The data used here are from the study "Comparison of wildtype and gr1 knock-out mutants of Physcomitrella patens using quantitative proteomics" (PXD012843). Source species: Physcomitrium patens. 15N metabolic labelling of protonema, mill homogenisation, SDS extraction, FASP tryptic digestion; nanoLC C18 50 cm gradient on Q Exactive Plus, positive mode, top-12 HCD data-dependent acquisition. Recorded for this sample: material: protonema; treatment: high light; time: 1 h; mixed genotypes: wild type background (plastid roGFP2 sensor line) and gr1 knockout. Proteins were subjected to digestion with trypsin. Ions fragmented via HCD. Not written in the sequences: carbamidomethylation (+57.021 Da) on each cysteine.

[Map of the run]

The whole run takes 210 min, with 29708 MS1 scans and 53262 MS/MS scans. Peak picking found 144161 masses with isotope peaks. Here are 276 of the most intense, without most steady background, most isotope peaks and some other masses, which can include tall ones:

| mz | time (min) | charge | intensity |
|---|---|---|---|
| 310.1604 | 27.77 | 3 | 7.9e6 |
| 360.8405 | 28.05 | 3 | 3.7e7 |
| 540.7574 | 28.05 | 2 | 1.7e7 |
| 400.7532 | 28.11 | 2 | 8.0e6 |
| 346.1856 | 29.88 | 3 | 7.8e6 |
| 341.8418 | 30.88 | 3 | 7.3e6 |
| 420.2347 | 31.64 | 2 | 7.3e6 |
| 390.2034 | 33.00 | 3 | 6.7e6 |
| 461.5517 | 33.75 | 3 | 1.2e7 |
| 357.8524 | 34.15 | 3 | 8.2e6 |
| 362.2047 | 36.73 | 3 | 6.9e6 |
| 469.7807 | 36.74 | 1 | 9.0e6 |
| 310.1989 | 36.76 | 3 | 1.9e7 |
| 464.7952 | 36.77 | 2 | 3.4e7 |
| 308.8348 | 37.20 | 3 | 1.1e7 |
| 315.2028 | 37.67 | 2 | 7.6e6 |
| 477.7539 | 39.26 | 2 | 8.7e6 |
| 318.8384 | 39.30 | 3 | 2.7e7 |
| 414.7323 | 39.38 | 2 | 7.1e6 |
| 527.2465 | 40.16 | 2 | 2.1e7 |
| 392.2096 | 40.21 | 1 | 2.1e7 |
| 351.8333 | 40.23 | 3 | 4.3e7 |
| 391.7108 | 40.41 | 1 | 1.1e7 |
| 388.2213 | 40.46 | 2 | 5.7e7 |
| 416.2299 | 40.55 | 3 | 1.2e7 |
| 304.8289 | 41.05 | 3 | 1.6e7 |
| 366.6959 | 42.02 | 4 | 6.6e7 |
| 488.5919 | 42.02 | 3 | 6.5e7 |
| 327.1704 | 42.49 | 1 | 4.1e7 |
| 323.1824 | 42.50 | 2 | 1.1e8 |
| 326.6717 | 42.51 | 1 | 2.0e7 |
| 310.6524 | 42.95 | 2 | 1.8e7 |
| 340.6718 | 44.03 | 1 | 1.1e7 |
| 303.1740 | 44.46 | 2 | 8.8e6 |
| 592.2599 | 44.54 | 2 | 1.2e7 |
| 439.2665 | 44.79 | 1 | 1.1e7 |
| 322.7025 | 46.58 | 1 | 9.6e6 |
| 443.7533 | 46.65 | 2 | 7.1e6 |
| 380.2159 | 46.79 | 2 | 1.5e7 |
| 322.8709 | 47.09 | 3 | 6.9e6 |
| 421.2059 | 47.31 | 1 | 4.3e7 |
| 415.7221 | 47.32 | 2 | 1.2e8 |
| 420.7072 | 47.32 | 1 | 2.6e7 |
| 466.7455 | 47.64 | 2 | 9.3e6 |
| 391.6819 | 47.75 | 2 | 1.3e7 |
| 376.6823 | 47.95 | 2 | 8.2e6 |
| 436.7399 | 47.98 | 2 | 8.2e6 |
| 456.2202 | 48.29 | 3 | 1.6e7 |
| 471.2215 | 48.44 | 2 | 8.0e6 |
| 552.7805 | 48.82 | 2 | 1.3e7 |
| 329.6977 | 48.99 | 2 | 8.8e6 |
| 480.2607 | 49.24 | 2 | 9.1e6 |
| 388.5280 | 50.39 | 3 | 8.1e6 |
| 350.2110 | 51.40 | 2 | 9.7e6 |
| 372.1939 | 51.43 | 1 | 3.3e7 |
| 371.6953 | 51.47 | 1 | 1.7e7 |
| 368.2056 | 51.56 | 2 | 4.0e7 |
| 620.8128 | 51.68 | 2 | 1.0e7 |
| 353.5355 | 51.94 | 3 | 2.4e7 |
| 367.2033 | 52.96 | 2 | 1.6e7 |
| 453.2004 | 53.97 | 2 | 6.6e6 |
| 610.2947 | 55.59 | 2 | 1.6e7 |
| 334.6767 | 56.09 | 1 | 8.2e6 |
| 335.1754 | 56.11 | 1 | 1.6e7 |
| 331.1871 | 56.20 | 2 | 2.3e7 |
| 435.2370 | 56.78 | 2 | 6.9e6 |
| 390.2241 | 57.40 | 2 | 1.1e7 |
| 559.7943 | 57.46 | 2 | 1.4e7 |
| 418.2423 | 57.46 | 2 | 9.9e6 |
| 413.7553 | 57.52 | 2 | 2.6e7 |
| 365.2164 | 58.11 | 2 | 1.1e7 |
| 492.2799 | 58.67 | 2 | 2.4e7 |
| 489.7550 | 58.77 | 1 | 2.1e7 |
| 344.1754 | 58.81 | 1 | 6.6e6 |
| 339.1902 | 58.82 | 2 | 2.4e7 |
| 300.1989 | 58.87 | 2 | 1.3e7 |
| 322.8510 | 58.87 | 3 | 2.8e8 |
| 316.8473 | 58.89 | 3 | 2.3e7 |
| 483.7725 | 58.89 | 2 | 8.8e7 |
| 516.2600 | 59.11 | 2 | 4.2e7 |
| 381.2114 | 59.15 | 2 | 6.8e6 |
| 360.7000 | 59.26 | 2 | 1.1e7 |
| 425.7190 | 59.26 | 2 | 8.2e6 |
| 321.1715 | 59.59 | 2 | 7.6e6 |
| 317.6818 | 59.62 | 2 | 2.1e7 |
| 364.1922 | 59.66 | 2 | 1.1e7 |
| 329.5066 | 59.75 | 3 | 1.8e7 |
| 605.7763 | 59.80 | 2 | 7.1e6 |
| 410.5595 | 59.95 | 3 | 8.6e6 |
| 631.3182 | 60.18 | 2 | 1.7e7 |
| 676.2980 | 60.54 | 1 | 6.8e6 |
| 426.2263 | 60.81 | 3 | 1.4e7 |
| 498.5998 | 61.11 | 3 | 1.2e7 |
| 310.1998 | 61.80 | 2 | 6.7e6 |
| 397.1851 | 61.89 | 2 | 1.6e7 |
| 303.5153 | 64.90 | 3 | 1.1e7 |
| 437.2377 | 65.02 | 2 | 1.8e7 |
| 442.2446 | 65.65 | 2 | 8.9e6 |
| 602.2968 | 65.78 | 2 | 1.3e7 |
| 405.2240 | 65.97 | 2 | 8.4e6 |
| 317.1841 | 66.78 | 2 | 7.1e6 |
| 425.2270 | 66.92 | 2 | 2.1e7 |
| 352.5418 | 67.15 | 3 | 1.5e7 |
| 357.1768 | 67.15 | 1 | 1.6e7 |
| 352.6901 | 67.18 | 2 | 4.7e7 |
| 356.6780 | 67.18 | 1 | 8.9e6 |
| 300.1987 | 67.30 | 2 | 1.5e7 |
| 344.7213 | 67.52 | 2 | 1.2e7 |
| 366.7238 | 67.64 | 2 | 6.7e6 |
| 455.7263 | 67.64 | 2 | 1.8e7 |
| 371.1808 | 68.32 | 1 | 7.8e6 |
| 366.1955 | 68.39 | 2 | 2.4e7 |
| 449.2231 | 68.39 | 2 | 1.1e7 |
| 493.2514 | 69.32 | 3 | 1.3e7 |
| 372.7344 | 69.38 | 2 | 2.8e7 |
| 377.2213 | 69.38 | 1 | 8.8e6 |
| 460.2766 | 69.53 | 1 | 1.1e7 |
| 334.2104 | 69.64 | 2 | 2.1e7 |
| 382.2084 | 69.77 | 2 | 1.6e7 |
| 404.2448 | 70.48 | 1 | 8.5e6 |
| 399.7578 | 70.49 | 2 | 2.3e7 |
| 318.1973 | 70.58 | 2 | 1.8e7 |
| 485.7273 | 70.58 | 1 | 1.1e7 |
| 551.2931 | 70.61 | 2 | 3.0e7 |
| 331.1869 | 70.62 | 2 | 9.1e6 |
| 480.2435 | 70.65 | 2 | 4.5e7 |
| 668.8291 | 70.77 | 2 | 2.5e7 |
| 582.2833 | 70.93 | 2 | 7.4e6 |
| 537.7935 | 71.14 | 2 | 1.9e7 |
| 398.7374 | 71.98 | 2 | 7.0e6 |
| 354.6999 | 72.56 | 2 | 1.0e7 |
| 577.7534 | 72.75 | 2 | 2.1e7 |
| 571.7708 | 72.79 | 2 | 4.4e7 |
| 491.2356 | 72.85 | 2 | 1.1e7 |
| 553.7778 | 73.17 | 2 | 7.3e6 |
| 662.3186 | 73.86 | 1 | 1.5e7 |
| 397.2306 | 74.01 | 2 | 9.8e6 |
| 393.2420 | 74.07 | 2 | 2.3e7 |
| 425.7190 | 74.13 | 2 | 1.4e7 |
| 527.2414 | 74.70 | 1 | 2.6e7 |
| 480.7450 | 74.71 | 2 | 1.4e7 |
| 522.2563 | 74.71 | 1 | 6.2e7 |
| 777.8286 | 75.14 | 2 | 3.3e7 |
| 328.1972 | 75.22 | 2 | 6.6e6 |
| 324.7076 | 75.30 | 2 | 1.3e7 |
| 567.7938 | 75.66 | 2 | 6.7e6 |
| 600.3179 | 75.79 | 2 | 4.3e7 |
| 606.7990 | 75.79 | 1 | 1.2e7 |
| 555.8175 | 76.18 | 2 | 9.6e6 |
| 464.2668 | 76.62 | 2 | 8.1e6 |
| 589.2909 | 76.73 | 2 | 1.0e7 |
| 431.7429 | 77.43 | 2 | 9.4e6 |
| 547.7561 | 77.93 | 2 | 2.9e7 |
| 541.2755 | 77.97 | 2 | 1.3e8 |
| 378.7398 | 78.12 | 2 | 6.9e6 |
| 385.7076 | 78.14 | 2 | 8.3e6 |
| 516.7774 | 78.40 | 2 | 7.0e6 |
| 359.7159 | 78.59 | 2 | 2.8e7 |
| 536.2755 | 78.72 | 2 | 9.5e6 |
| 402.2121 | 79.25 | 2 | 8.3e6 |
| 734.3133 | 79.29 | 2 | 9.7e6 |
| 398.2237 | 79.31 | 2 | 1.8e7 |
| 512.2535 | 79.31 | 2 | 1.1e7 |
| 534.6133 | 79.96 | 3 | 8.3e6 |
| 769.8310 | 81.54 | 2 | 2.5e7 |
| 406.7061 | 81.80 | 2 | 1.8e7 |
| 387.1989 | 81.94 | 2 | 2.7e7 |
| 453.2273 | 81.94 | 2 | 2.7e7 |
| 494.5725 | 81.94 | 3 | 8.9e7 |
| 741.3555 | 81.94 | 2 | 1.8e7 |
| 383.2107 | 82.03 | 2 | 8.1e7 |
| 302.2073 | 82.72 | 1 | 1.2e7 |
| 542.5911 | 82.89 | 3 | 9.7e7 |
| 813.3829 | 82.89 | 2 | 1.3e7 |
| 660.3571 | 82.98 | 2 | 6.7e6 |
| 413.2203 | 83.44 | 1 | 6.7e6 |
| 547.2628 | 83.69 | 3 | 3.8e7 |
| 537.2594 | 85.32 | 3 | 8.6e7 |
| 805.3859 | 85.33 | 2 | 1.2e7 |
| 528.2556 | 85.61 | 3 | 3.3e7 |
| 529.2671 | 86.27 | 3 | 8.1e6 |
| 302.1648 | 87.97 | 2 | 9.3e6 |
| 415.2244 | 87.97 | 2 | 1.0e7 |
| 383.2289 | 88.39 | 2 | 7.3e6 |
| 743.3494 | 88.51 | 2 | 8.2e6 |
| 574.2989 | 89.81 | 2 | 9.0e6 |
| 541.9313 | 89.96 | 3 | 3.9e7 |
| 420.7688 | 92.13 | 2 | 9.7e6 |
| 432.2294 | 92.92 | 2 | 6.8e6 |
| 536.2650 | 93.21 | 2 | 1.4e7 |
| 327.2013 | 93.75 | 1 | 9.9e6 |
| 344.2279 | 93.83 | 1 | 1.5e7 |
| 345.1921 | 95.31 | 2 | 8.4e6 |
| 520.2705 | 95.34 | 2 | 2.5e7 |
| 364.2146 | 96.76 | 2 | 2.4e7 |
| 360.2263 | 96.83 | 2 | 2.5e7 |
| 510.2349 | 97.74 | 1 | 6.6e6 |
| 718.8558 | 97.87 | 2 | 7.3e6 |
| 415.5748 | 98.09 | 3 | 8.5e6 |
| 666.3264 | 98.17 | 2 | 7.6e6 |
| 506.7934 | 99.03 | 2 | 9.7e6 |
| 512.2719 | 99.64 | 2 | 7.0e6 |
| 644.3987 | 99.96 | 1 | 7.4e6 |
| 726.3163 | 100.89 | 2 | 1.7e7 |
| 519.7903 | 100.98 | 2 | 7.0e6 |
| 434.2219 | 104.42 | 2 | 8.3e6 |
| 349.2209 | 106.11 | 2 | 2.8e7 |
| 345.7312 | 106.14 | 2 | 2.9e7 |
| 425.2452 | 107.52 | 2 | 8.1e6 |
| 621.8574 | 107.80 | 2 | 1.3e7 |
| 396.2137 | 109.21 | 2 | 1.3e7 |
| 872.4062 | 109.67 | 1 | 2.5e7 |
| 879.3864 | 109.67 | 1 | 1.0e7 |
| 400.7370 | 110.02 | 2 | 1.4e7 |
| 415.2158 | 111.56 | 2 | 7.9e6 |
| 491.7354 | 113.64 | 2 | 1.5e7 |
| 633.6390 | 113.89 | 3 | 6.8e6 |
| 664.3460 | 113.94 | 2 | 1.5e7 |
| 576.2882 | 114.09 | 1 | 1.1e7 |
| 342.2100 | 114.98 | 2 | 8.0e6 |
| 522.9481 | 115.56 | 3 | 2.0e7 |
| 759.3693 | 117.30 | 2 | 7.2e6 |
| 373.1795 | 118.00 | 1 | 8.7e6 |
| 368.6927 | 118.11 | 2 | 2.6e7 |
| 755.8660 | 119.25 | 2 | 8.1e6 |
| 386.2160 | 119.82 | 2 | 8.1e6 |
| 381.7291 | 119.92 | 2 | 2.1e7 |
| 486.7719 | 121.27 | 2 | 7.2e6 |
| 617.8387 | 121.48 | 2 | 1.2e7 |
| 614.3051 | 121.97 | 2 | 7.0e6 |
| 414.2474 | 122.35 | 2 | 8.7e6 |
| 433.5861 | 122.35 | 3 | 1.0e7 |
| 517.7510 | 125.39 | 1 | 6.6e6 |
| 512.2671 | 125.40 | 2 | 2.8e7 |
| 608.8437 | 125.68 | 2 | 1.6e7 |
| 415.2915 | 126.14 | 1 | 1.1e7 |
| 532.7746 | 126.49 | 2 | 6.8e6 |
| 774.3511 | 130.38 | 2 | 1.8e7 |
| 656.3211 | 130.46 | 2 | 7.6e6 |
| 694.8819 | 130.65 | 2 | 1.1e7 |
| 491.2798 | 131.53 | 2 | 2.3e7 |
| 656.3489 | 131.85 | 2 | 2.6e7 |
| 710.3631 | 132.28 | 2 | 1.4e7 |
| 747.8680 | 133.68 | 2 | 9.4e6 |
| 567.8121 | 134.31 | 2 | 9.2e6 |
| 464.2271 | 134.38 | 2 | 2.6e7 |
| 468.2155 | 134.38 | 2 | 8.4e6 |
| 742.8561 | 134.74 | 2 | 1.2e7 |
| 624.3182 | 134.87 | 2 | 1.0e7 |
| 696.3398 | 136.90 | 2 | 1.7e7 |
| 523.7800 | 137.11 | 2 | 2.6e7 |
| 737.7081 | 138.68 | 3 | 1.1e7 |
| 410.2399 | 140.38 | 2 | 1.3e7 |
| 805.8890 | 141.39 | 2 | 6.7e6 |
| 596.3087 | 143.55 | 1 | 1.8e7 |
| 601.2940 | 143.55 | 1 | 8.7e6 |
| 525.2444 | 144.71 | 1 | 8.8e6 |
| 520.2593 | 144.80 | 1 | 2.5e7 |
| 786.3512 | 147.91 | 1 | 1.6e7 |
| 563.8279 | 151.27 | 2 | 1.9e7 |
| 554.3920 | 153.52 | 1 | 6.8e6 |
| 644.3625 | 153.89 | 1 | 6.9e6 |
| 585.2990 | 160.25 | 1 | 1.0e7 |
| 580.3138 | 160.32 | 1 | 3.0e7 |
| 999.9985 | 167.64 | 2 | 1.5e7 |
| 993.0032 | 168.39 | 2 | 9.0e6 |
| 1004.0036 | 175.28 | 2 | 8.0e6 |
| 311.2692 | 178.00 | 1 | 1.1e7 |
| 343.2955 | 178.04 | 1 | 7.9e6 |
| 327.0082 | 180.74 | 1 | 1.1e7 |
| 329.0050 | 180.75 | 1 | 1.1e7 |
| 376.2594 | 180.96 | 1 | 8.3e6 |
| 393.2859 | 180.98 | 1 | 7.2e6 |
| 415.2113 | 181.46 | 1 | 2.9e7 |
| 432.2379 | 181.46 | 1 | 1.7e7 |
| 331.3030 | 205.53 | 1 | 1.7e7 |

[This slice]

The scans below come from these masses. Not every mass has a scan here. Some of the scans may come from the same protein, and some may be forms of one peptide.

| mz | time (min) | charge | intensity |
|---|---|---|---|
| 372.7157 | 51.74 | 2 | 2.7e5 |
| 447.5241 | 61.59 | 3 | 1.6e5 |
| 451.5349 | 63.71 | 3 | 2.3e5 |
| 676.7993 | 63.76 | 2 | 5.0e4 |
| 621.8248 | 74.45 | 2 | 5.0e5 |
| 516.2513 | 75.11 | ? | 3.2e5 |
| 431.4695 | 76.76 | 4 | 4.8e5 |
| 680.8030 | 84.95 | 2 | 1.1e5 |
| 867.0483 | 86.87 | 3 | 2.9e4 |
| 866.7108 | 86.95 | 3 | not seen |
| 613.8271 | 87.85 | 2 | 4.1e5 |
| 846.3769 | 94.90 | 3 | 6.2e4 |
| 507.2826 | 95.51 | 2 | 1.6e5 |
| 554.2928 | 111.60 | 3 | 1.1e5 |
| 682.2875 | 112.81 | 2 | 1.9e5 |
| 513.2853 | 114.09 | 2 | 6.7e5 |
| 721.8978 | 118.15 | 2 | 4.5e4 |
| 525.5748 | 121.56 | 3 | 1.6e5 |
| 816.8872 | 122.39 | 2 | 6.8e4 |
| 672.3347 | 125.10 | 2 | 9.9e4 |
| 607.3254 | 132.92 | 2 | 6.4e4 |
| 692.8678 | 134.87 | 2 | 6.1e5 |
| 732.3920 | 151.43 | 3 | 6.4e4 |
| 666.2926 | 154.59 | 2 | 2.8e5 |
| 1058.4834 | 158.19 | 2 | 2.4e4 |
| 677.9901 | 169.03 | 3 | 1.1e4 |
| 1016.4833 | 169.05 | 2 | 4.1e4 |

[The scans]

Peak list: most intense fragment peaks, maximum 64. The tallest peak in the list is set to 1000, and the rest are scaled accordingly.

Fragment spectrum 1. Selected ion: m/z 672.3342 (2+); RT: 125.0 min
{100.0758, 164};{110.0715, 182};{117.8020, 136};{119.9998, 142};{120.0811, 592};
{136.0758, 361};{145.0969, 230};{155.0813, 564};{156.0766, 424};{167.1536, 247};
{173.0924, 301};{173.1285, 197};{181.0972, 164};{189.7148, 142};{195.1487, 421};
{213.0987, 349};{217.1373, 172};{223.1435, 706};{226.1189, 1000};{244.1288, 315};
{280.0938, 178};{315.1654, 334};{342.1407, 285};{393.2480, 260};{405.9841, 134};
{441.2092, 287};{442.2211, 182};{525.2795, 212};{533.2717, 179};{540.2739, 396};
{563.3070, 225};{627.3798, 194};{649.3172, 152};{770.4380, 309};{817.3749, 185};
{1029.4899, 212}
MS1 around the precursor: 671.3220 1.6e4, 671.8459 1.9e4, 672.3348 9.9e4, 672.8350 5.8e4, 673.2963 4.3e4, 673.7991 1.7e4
Identified fragments:
y1 156.0766
y2 213.0987
y3 342.1407
y4 441.2092
y5 540.2739
y9 1029.4899
b2 173.0924
b3 244.1288
b4 315.1654
b2-H2O 155.0813
b3-H2O 226.1189
a2 145.0969
Imm-H 110.0715
Imm-F 120.0811
Putative peptide: ATAAFNDIVVEGH 99%
Source protein: Glutamate decarboxylase (LOC112291391, A0A2K1JIQ4)

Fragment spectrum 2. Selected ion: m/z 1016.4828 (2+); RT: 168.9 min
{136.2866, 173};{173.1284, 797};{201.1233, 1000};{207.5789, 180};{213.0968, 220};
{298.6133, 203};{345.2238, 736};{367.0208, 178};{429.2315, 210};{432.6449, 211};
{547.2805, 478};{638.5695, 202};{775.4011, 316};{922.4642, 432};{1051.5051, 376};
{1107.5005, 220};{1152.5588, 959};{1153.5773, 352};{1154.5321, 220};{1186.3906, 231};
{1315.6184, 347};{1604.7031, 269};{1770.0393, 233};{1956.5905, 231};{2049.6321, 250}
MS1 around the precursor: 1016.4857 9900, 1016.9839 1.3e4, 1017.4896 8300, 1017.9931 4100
Identified fragments:
y3 345.2238
y5 547.2805
y7 775.4011
y8 922.4642
y9 1051.5051
y10 1152.5588
y11 1315.6184
b2 201.1233
b4 429.2315
a2 173.1284
Putative peptide: SLLDSSNYTEFDISDGLR 99%
Source protein: Glutamate decarboxylase (LOC112291391, A0A2K1JIQ4)

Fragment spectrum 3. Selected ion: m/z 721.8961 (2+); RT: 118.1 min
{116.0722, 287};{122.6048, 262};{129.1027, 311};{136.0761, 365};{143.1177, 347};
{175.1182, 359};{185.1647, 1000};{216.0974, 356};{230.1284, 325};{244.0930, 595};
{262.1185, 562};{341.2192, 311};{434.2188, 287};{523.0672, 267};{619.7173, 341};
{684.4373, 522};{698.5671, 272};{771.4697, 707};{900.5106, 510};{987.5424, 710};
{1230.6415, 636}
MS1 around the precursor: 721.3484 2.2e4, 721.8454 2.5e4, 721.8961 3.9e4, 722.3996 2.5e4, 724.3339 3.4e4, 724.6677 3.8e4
Identified fragments:
y1 175.1182
y6 684.4373
y7 771.4697
y8 900.5106
y9 987.5424
a2 185.1647
int(NE-CO) 216.0974
int(NE) 244.0930
Putative peptide: LVNESESPVTLVR 99%
Source protein: Thioredoxin domain-containing protein (LOC112292074, A0A7I4BSN1)

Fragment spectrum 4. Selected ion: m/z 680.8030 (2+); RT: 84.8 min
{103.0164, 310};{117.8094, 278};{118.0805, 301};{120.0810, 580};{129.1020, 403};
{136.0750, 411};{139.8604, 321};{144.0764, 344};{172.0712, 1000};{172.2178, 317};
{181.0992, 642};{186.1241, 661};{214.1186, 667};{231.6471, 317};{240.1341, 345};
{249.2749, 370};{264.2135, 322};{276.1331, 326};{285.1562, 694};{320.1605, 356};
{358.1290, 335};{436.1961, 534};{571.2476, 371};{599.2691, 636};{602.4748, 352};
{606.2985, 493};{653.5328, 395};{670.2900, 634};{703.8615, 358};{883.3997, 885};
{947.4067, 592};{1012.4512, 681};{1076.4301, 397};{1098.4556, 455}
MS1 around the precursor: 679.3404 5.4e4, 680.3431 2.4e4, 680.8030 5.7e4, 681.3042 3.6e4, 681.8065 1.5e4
Identified fragments:
y3 436.1961
y4 599.2691
y5 670.2900
y7 947.4067
y8 1076.4301
b2 172.0712
b3 285.1562
y5-CH4SO 606.2985
y7-CH4SO 883.3997
y8-CH4SO 1012.4512
a2 144.0764
Imm-Y 136.0750
Putative peptide: NGLENYAYNM[+15.9949]R 99%
Source protein: Uncharacterized protein (LOC112284680, A9RCV9)

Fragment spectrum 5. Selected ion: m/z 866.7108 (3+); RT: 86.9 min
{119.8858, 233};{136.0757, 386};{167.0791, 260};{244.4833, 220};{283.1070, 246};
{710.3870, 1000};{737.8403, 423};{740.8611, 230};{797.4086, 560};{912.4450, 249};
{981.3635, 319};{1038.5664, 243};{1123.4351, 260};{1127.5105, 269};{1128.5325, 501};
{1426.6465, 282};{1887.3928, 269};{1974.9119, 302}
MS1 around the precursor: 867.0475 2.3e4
Identified fragments:
y8 710.3870
y9 797.4086
y10 912.4450
y13 1127.5105
y16^2 737.8403
b11 981.3635
b13 1123.4351
a2 283.1070
Imm-Y 136.0757
Putative peptide: M[+15.9949]YQGGAGGGEGAAPSYGGTDSPPSGAGPK selected as M+1 60%
Source protein: a variant or close relative of Uncharacterized protein (LOC112284680, A9RCV9), if the peptide is right

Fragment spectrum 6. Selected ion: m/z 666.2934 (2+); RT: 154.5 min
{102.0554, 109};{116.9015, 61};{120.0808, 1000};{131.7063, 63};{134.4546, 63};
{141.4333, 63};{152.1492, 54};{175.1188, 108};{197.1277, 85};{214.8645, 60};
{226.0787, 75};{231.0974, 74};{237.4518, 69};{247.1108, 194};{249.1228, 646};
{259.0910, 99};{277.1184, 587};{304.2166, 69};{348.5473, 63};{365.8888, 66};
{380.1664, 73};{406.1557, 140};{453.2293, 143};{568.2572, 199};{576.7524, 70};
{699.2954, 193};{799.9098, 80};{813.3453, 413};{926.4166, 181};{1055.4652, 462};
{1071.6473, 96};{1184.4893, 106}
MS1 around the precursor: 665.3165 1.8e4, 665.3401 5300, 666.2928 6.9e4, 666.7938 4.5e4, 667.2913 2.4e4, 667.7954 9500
Identified fragments:
y1 175.1188
y3 453.2293
y4 568.2572
y5 699.2954
y6 813.3453
y7 926.4166
y8 1055.4652
y9 1184.4893
b2 277.1184
b3 406.1557
a2 249.1228
int(EE-CO) 231.0974
int(EE) 259.0910
Imm-E 102.0554
Imm-F 120.0808
Putative peptide: FEELNMDMFR 99%
Source protein: Uncharacterized protein (LOC112284680, A9RCV9)

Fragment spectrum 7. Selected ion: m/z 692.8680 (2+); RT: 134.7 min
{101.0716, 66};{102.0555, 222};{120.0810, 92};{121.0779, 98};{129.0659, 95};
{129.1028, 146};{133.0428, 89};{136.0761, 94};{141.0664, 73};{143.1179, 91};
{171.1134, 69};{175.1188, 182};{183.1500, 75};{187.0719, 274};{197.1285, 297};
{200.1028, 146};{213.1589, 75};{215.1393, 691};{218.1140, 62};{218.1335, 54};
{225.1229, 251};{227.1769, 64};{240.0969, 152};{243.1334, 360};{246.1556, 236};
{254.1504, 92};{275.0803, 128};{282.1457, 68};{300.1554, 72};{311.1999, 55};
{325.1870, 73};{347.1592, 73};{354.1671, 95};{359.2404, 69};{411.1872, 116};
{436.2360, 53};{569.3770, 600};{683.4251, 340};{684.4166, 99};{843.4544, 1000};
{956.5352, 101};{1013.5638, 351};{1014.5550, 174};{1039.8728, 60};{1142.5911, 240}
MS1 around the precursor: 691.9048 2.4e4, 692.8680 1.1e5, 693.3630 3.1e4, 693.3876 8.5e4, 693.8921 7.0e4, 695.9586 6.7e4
Identified fragments:
y1 175.1188
y2 246.1556
y3 359.2404
y5 569.3770
y6 683.4251
y7 843.4544
y8 956.5352
y9 1013.5638
y10 1142.5911
b2 243.1334
b2-H2O 225.1229
b3-H2O 354.1671
b4-H2O 411.1872
a1 102.0555
a2 215.1393
int(GI-CO) 143.1179
int(GI) 171.1134
int(EG) 187.0719
int(II) 227.1769
int(CN) 275.0803
int(LEG-H2O) 282.1457
int(LEG) 300.1554
int(NPI) 325.1870
Imm-C(cam) 133.0428
Putative peptide: ELEGICNPIIAR 99%
Source protein: Uncharacterized protein (LOC112284680, A9RCV9)

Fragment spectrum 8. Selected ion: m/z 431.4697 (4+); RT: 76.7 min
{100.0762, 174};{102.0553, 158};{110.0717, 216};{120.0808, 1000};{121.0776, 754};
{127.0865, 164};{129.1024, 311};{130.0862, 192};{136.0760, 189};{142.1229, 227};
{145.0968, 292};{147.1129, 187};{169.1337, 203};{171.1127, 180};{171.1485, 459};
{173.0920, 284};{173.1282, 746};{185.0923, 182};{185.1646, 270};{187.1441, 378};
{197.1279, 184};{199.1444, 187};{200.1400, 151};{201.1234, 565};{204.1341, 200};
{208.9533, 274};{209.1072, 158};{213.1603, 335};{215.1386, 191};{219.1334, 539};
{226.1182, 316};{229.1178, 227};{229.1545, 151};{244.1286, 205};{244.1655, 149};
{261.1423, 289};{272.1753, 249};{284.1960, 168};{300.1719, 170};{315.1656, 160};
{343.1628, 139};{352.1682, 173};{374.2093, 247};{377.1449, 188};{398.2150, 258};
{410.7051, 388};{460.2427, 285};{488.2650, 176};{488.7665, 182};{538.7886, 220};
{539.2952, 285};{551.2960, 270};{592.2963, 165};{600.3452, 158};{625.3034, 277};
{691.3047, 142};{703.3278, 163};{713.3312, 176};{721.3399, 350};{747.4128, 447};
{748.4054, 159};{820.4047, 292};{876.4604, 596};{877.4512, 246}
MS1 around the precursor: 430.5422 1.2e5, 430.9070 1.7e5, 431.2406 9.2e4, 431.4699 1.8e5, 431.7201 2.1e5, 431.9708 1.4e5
Against scan 1, this peptide measures about 379.20 Da heavier. Shared peaks include scan 1's b2, b3 and b4. Moved by the same mass: that scan's y2 to 592.2963 (y6 here), y3 to 721.3399 (y7 here), y4 to 820.4047 (y8 here).
Identified fragments:
y1 147.1129
y2 204.1341
y4 398.2150
y6 592.2963
y7 721.3399
y8 820.4047
y8^2 410.7051
y9^2 460.2427
b2 173.0920
b3 244.1286
b4 315.1656
b7 691.3047
y1-H2O 129.1024
y1-NH3 130.0862
y7-H2O 703.3278
y7-H2O^2 352.1682
b3-H2O 226.1182
a2 145.0968
int(NDI) 343.1628
int(FND) 377.1449
Imm-E 102.0553
Imm-H 110.0717
Imm-F 120.0808
Putative peptide: ATAAFNDIVVEGHHGGK 99%
Source protein: Glutamate decarboxylase (LOC112291391, A0A2K1JIQ4)

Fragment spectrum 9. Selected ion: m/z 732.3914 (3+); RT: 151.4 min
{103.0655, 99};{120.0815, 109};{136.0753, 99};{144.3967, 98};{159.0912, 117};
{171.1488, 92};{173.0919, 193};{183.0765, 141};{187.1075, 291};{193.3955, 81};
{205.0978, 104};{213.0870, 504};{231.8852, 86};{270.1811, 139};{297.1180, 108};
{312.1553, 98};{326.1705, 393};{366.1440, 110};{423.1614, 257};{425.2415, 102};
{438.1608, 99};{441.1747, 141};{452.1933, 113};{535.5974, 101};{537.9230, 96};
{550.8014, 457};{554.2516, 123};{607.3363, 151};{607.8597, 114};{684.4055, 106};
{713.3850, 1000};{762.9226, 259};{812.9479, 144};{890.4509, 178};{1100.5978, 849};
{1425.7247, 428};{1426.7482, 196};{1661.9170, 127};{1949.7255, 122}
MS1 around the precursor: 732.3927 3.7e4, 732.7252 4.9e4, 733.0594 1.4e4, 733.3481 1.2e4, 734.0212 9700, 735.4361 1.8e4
Identified fragments:
y7 890.4509
y9 1100.5978
y9^2 550.8014
y10^2 607.3363
y12^2 713.3850
y13^2 762.9226
b2-H2O 183.0765
b4-H2O 297.1180
b6-H2O 441.1747
b7-H2O 554.2516
a2 173.0919
int(PD) 213.0870
int(GLV) 270.1811
int(VPD) 312.1553
int(PDI) 326.1705
int(VPDI) 425.2415
Putative peptide: EAGGSGLVVPDIPLEETDKLR 90%
Source protein: Uncharacterized protein (LOC112281833, A0A2K1KNX7)

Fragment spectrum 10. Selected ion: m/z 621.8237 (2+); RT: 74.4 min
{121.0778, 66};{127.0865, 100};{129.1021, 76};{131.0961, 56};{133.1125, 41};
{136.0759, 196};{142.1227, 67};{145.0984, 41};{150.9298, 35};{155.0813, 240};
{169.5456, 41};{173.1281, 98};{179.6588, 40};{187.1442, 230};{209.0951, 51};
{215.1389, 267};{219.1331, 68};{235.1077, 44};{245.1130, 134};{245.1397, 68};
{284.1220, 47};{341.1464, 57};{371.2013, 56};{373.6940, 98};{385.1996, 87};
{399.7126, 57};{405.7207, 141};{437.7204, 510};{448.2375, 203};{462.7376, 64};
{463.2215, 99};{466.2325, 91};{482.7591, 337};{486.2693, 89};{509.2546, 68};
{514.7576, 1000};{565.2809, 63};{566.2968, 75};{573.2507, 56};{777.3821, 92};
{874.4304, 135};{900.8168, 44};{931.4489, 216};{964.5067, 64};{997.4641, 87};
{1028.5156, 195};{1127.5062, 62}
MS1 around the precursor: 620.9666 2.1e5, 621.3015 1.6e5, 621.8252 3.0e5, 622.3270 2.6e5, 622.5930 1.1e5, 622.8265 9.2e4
Identified fragments:
y2 219.1331
y4 463.2215
y7 777.3821
y8 874.4304
y8^2 437.7204
y9 931.4489
y9^2 466.2325
y10 1028.5156
y10^2 514.7576
y11^2 565.2809
b2 215.1389
y8-CH4SO^2 405.7207
y10-CH4SO 964.5067
y10-CH4SO^2 482.7591
a2 187.1442
int(PG-CO) 127.0865
int(PG) 155.0813
int(PGE) 284.1220
int(GPGE) 341.1464
int(PGPGEK) 566.2968
Putative peptide: ITPGPGEKPM[+15.9949]IS 99%
Source protein: Uncharacterized protein (LOC112284680, A9RCV9)

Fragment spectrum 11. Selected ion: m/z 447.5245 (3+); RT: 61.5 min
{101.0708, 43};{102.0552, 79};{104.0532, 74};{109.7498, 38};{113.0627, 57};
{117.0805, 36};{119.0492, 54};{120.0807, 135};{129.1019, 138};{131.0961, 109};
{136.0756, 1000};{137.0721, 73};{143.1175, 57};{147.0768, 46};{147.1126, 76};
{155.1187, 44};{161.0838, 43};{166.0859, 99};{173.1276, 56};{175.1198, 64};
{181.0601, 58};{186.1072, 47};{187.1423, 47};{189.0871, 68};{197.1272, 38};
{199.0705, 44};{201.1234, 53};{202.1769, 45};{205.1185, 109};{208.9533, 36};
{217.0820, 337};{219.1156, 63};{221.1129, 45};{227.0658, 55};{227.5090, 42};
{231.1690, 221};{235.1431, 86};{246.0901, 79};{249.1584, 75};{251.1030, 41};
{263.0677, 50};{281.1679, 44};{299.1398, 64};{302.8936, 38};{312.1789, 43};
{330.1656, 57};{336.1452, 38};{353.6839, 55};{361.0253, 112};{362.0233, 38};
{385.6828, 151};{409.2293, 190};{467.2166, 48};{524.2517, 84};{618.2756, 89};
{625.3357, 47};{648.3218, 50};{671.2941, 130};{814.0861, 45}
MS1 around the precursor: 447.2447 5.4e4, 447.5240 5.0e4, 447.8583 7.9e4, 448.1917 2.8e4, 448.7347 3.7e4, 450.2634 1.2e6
Identified fragments:
y1 175.1198
y2 312.1789
y3 409.2293
y3^2 205.1185
y4 524.2517
y5 671.2941
y5^2 336.1452
y6^2 385.6828
y7^2 467.2166
y6-CH4SO^2 353.6839
b2-H2O 227.0658
a1 102.0552
a2 217.0820
int(M[+15.9949]D) 263.0677
Imm-M 104.0532
Imm-Y 136.0756
Putative peptide: EDYYVM[+15.9949]DPHR 99%
Source protein: Glutamate decarboxylase (LOC112291391, A0A2K1JIQ4)

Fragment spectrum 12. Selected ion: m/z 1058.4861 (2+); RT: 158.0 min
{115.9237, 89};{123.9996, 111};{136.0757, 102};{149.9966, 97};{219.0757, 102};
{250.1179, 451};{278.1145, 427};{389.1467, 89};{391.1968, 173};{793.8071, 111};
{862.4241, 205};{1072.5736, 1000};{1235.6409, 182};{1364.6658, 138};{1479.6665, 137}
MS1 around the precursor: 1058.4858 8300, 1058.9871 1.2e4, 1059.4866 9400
Identified fragments:
y7 862.4241
y9 1072.5736
y10 1235.6409
y11 1364.6658
b2 278.1145
b3 391.1968
a2 250.1179
Imm-Y 136.0757
Putative peptide: NYIDMDEYPITTELQDR 70% or NYIDMDEYPITTEIQDR 20%
I/L variants: identical fragment masses.
Source protein: Glutamate decarboxylase (LOC112291391, A0A2K1JIQ4)

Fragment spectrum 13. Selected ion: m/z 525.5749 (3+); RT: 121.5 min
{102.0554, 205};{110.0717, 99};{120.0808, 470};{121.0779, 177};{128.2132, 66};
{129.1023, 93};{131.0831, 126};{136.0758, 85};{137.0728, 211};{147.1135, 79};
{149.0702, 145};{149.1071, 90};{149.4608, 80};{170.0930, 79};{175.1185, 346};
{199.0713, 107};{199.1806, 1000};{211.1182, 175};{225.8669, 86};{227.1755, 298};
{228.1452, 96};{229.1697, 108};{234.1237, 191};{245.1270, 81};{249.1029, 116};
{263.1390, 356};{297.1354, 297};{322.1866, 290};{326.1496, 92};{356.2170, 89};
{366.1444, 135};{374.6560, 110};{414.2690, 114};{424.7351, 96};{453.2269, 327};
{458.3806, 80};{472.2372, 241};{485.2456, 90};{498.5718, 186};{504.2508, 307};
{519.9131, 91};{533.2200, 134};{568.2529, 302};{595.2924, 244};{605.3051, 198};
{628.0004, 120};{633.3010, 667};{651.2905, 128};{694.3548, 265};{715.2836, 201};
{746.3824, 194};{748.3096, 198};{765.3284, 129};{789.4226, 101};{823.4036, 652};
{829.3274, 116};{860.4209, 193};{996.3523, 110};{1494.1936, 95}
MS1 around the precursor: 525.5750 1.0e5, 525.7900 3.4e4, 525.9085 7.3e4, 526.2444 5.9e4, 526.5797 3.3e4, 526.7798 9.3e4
Relative to scan 6, this peptide measures about 243.13 Da heavier. Shared peaks include scan 6's y1, y3 and y4.
Identified fragments:
y1 175.1185
y2 322.1866
y3 453.2269
y4 568.2529
y5 715.2836
y6 829.3274
b2 228.1452
b4 504.2508
b5 633.3010
b6 746.3824
b7 860.4209
y5-CH4SO 651.2905
y6-CH4SO 765.3284
b2-NH3 211.1182
a5 605.3051
Imm-E 102.0554
Imm-F 120.0808
Putative peptide: ARFEELNM[+15.9949]DMFR 99%
Source protein: Uncharacterized protein (LOC112284680, A9RCV9)
Probable co-eluting peptide: LIEVGPYMK (2+, m/z 525.29): y1 147.1135, b2 227.1755, b3 356.2170, y5 595.2924, y6 694.3548, y7 823.4036

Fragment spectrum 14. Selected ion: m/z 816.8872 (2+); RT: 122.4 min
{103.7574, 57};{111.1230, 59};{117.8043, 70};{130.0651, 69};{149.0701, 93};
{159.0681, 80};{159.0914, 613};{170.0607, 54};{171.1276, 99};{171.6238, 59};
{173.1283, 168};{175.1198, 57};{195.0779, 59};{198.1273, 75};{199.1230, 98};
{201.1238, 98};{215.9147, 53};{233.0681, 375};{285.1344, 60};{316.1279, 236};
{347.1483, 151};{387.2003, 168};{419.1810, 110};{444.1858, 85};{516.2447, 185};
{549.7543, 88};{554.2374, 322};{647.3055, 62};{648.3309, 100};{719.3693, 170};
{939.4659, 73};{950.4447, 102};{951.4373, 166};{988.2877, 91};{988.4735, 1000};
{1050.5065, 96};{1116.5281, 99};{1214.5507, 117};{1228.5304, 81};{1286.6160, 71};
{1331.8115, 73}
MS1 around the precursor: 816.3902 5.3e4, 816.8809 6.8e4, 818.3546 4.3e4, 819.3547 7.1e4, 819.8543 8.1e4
Identified fragments:
y1 175.1198
y6 648.3309
y7 719.3693
y10 988.4735
y11 1116.5281
b2 201.1238
b3 387.2003
b4 516.2447
a2 173.1283
int(WE) 316.1279
int(WEQ) 444.1858
Imm-W 159.0914
Putative peptide: SLWEQPGDAGSISER selected as M+1 90%
Source protein: GIY-YIG domain-containing protein (LOC112290465, A0A2K1JMW9)

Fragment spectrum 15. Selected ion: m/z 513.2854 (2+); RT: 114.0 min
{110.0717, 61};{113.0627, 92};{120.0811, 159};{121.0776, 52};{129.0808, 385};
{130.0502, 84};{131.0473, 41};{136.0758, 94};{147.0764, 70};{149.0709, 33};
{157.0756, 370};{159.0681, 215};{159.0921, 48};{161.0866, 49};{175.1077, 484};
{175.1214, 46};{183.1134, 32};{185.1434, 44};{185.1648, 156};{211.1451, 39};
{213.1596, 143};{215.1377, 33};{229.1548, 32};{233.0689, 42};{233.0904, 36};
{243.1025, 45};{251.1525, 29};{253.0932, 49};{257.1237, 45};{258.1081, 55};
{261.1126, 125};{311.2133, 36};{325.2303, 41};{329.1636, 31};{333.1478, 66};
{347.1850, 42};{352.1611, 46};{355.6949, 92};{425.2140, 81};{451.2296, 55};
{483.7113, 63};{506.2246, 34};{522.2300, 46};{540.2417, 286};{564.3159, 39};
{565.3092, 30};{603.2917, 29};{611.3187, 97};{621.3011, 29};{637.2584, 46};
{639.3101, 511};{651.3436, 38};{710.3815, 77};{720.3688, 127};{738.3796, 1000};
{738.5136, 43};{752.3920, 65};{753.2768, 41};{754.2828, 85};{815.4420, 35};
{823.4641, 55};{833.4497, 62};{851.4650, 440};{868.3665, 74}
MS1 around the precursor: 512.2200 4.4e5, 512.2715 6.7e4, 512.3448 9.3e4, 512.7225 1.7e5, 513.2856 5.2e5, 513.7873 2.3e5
Identified fragments:
y2 175.1077
b4 425.2140
b5 540.2417
b6 639.3101
b7 738.3796
b8 851.4650
b5-H2O 522.2300
b6-H2O 621.3011
b7-H2O 720.3688
b8-H2O 833.4497
a2 147.0764
a6 611.3187
a7 710.3815
a8 823.4641
int(VL-CO) 185.1648
int(VL) 213.1596
int(IH) 251.1525
int(HD) 253.0932
int(HDV) 352.1611
int(HDVV) 451.2296
Imm-H 110.0717
Putative peptide: SSIHDVVLVG 99%
Source protein: Uncharacterized protein (LOC112284680, A9RCV9)

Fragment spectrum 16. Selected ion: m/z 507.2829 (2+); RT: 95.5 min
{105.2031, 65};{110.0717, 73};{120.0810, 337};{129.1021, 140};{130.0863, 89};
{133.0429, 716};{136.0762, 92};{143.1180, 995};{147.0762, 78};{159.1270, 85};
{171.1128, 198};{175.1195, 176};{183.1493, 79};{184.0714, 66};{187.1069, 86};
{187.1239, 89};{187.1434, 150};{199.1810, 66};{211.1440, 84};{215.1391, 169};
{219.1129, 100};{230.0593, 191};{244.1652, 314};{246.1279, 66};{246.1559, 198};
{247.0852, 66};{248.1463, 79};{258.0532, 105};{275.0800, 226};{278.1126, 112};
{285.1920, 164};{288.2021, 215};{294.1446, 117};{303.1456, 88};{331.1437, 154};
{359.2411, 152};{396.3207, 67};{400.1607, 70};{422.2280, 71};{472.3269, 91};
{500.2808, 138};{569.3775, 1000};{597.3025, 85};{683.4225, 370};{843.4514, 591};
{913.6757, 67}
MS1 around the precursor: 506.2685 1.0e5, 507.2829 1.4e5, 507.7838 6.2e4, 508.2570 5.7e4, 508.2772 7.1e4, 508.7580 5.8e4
Relative to scan 7, this peptide measures about 371.17 Da lighter. Recurring here: that scan's y1, y2, y3, y5, y6 and y7.
Identified fragments:
y1 175.1195
y2 246.1559
y3 359.2411
y4 472.3269
y5 569.3775
y5^2 285.1920
y6 683.4225
y7 843.4514
y7^2 422.2280
b2 171.1128
b3 331.1437
a2 143.1180
a3 303.1456
int(PI-CO) 183.1493
int(PI) 211.1440
int(CN-CO) 247.0852
int(CN) 275.0800
Imm-C(cam) 133.0429
Putative peptide: GICNPIIAR 99%
Source protein: Uncharacterized protein (LOC112284680, A9RCV9)

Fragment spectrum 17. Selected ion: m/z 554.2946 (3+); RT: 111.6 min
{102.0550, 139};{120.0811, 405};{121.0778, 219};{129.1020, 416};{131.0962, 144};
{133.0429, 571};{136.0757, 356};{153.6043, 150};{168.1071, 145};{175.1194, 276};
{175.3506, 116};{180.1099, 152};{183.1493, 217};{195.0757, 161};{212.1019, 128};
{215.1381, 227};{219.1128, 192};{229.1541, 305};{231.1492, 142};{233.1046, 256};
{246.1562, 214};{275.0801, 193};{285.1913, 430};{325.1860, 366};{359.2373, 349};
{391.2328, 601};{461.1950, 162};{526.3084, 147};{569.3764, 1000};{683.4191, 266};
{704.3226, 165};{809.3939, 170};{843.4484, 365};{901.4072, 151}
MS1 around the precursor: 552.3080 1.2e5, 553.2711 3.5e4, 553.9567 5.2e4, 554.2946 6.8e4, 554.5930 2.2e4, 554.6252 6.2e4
Identified fragments:
y1 175.1194
y2 246.1562
y3 359.2373
y5 569.3764
y5^2 285.1913
y6 683.4191
y7 843.4484
b6 704.3226
int(NPI) 325.1860
Imm-E 102.0550
Imm-C(cam) 133.0429
Putative peptide: M[+15.9949]KELEGICNPIIAR selected as M+1 90% or MKELESVCNPIIAR selected as M+1 10%
Another sequence also explains some of the peaks.
Source protein: Uncharacterized protein (LOC112284680, A9RCV9)

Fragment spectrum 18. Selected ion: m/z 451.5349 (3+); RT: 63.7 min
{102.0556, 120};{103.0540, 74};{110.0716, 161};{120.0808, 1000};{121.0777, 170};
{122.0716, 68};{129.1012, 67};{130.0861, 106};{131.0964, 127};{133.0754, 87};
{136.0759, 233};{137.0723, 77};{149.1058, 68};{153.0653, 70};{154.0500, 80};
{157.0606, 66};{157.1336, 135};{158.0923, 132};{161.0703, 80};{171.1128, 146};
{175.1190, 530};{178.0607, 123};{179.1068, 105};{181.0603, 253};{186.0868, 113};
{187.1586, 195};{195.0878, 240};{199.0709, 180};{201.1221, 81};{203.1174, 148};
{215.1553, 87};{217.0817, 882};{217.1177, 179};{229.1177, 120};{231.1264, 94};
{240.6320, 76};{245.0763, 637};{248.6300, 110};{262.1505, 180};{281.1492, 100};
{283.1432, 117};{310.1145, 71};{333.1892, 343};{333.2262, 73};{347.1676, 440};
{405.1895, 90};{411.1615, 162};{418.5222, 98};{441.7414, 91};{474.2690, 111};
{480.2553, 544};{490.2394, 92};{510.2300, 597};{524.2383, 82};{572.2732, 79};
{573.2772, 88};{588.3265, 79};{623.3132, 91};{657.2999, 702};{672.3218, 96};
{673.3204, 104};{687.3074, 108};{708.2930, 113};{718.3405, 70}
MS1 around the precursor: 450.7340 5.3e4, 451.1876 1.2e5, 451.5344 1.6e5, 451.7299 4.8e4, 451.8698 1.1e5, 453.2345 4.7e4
Identified fragments:
y1 175.1190
y2 262.1505
y3 333.1892
y4 480.2553
y4^2 240.6320
b2 195.0878
b3 310.1145
b4 411.1615
y1-NH3 158.0923
b7-H2O 708.2930
Imm-H 110.0716
Imm-F 120.0808
Putative peptide: GHDTIDSM[+15.9949]FASR 99%
Source protein: Glutamate decarboxylase (LOC112291391, A0A2K1JIQ4)

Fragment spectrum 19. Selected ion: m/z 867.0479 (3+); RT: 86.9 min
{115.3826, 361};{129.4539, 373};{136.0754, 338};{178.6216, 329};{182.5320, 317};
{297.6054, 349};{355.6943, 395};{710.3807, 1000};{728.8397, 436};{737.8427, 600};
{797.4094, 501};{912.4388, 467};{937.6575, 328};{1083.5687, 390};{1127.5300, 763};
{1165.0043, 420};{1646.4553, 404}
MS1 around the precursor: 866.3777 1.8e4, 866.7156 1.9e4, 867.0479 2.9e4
Identified fragments:
y8 710.3807
y8^2 355.6943
y9 797.4094
y10 912.4388
y13 1127.5300
y16^2 737.8427
y16-H2O^2 728.8397
Imm-Y 136.0754
Putative peptide: M[+15.9949]YQGGAGGGEGAAPSYGGTDSPPSGAGPK selected as M+2 60%
Source protein: a variant or close relative of Uncharacterized protein (LOC112284680, A9RCV9), if the peptide is right

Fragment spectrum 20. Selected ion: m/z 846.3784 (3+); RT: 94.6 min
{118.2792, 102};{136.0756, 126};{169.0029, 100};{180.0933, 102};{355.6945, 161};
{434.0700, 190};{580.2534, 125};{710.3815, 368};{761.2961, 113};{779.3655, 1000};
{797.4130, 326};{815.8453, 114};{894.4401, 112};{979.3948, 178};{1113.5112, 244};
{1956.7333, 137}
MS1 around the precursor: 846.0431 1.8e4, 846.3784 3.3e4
Identified fragments:
y8 710.3815
y8^2 355.6945
y9 797.4130
y13 1113.5112
y17^2 779.3655
b11 979.3948
y10-H2O 894.4401
Imm-Y 136.0756
Putative peptide: MYQGGAGGEGAPPSYGGSDSPPSGAGPK selected as M+1 60%
Source protein: Uncharacterized protein (LOC112284680, A9RCV9), if the peptide is right

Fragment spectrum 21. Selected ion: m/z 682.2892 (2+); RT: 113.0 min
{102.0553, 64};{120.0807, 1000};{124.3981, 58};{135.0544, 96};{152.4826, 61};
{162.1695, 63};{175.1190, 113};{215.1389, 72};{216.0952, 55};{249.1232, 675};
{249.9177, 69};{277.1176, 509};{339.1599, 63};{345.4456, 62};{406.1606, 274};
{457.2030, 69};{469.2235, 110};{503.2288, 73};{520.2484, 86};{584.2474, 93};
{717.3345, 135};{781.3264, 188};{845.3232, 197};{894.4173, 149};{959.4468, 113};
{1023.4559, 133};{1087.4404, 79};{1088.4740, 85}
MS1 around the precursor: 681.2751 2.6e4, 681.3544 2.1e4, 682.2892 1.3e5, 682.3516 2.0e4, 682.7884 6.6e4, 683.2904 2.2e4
Against scan 6, this peptide measures about 31.99 Da heavier. Recurring here: scan 6's b2, b3 and y1. Moved by the same mass: scan 6's y6 to 845.3232, y8 to 1087.4404.
Identified fragments:
y1 175.1190
y3 469.2235
y4 584.2474
y6 845.3232
y8 1087.4404
b2 277.1176
b3 406.1606
y4-CH4SO 520.2484
y6-CH4SO 781.3264
y7-CH4SO 894.4173
y8-CH4SO 1023.4559
a2 249.1232
Imm-E 102.0553
Imm-F 120.0807
Putative peptide: FEELNM[+15.9949]DM[+15.9949]FR 99%
Source protein: Uncharacterized protein (LOC112284680, A9RCV9)

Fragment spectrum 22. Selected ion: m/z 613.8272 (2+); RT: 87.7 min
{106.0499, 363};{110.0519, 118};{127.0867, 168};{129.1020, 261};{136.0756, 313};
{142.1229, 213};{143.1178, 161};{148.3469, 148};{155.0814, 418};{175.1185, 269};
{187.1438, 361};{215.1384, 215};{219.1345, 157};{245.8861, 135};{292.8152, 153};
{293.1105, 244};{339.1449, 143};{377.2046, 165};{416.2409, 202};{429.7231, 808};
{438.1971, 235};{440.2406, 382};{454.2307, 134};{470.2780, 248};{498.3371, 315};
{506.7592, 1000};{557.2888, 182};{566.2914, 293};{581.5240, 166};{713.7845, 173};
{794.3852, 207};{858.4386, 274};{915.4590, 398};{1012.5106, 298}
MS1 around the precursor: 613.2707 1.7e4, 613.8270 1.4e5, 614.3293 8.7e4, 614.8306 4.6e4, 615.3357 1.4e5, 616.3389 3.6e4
Relative to scan 10, the neutral mass is about 15.99 Da lighter. Recurring here: that scan's b2 and y2. Shifted by that mass, divided by the ion's charge: that scan's y8 to 858.4386, y8^2 to 429.7231, y9 to 915.4590, y10 to 1012.5106, y10^2 to 506.7592.
Identified fragments:
y1 106.0499
y2 219.1345
y8 858.4386
y8^2 429.7231
y9 915.4590
y10 1012.5106
y10^2 506.7592
y11^2 557.2888
b2 215.1384
a2 187.1438
int(PG-CO) 127.0867
int(PG) 155.0814
int(PGPGE) 438.1971
int(KPMI) 470.2780
int(PGPGEK) 566.2914
Putative peptide: ITPGPGEKPMIS 99%
Source protein: Uncharacterized protein (LOC112284680, A9RCV9)

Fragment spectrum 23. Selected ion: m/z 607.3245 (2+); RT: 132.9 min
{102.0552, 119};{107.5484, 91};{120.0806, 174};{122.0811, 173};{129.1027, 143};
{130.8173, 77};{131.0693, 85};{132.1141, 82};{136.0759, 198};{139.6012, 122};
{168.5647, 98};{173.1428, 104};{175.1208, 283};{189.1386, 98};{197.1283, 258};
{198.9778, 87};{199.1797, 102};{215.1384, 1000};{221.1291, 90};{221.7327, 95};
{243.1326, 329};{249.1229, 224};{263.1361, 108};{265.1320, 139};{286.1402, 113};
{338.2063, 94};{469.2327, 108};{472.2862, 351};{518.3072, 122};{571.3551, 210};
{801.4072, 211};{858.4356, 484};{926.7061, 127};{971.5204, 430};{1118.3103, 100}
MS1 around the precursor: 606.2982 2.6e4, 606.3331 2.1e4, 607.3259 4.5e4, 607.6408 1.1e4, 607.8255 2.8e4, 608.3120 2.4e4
Identified fragments:
y1 175.1208
y4 472.2862
y5 571.3551
y7 801.4072
y8 858.4356
y9 971.5204
b2 243.1326
b3-H2O 338.2063
a1 102.0552
a2 215.1384
int(VP) 197.1283
int(LGD) 286.1402
Putative peptide: EILGDDVPSLR 99%
Source protein: Arf-GAP domain-containing protein (LOC112278730, A0A7I4D7G1)

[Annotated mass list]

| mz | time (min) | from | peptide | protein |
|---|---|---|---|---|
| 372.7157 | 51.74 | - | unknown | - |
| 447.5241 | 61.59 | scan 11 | EDYYVM[+15.9949]DPHR | Glutamate decarboxylase (A0A2K1JIQ4) |
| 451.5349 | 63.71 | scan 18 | GHDTIDSM[+15.9949]FASR | Glutamate decarboxylase (A0A2K1JIQ4) |
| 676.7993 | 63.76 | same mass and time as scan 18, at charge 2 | GHDTIDSM[+15.9949]FASR | Glutamate decarboxylase (A0A2K1JIQ4) |
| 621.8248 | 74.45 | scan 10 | ITPGPGEKPM[+15.9949]IS | Uncharacterized protein (A9RCV9) |
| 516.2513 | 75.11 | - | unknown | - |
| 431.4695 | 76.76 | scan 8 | ATAAFNDIVVEGHHGGK | Glutamate decarboxylase (A0A2K1JIQ4) |
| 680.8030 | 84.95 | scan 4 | NGLENYAYNM[+15.9949]R | Uncharacterized protein (A9RCV9) |
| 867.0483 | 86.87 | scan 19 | M[+15.9949]YQGGAGGGEGAAPSYGGTDSPPSGAGPK selected as M+2 (uncertain) | a variant or close relative of Uncharacterized protein (A9RCV9), if the peptide is right |
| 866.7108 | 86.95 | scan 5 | M[+15.9949]YQGGAGGGEGAAPSYGGTDSPPSGAGPK selected as M+1 (uncertain) | a variant or close relative of Uncharacterized protein (A9RCV9), if the peptide is right |
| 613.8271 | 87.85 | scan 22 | ITPGPGEKPMIS | Uncharacterized protein (A9RCV9) |
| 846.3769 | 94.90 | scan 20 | MYQGGAGGEGAPPSYGGSDSPPSGAGPK selected as M+1 (uncertain) | Uncharacterized protein (A9RCV9), if the peptide is right |
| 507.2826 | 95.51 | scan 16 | GICNPIIAR | Uncharacterized protein (A9RCV9) |
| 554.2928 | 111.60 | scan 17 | M[+15.9949]KELEGICNPIIAR selected as M+1 | Uncharacterized protein (A9RCV9) |
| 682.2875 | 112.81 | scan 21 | FEELNM[+15.9949]DM[+15.9949]FR | Uncharacterized protein (A9RCV9) |
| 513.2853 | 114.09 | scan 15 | SSIHDVVLVG | Uncharacterized protein (A9RCV9) |
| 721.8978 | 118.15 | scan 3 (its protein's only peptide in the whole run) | LVNESESPVTLVR | Thioredoxin domain-containing protein (A0A7I4BSN1) (rests on one peptide) |
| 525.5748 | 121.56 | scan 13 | ARFEELNM[+15.9949]DMFR | Uncharacterized protein (A9RCV9) |
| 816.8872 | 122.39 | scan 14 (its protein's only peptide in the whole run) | SLWEQPGDAGSISER selected as M+1 | GIY-YIG domain-containing protein (A0A2K1JMW9) (rests on one peptide) |
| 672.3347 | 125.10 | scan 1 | ATAAFNDIVVEGH | Glutamate decarboxylase (A0A2K1JIQ4) |
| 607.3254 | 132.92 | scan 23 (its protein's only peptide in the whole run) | EILGDDVPSLR | Arf-GAP domain-containing protein (A0A7I4D7G1) (rests on one peptide) |
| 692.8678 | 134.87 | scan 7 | ELEGICNPIIAR | Uncharacterized protein (A9RCV9) |
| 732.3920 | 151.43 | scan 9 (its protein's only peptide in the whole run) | EAGGSGLVVPDIPLEETDKLR | Uncharacterized protein (A0A2K1KNX7) (rests on one peptide) |
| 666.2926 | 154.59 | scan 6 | FEELNMDMFR | Uncharacterized protein (A9RCV9) |
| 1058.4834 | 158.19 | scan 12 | NYIDMDEYPITTELQDR (I or L uncertain) | Glutamate decarboxylase (A0A2K1JIQ4) |
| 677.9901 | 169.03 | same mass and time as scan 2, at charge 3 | SLLDSSNYTEFDISDGLR | Glutamate decarboxylase (A0A2K1JIQ4) |
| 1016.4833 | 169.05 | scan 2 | SLLDSSNYTEFDISDGLR | Glutamate decarboxylase (A0A2K1JIQ4) |

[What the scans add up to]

- Scans 1, 2, 8, 11, 12 and 18: 6 peptides of Glutamate decarboxylase (LOC112291391, A0A2K1JIQ4). These scans cover residues 14-25, 87-103, 189-198, 383-400 and 483-499 of its 548 residues.
- Scans 4, 6, 7, 10, 13, 15, 16, 17, 21 and 22: 8 peptides of Uncharacterized protein (LOC112284680, A9RCV9). These scans cover residues 97-108, 306-317, 335-344, 546-556 and 602-615 of its 648 residues. Scans 5, 19 and 20 may belong here too.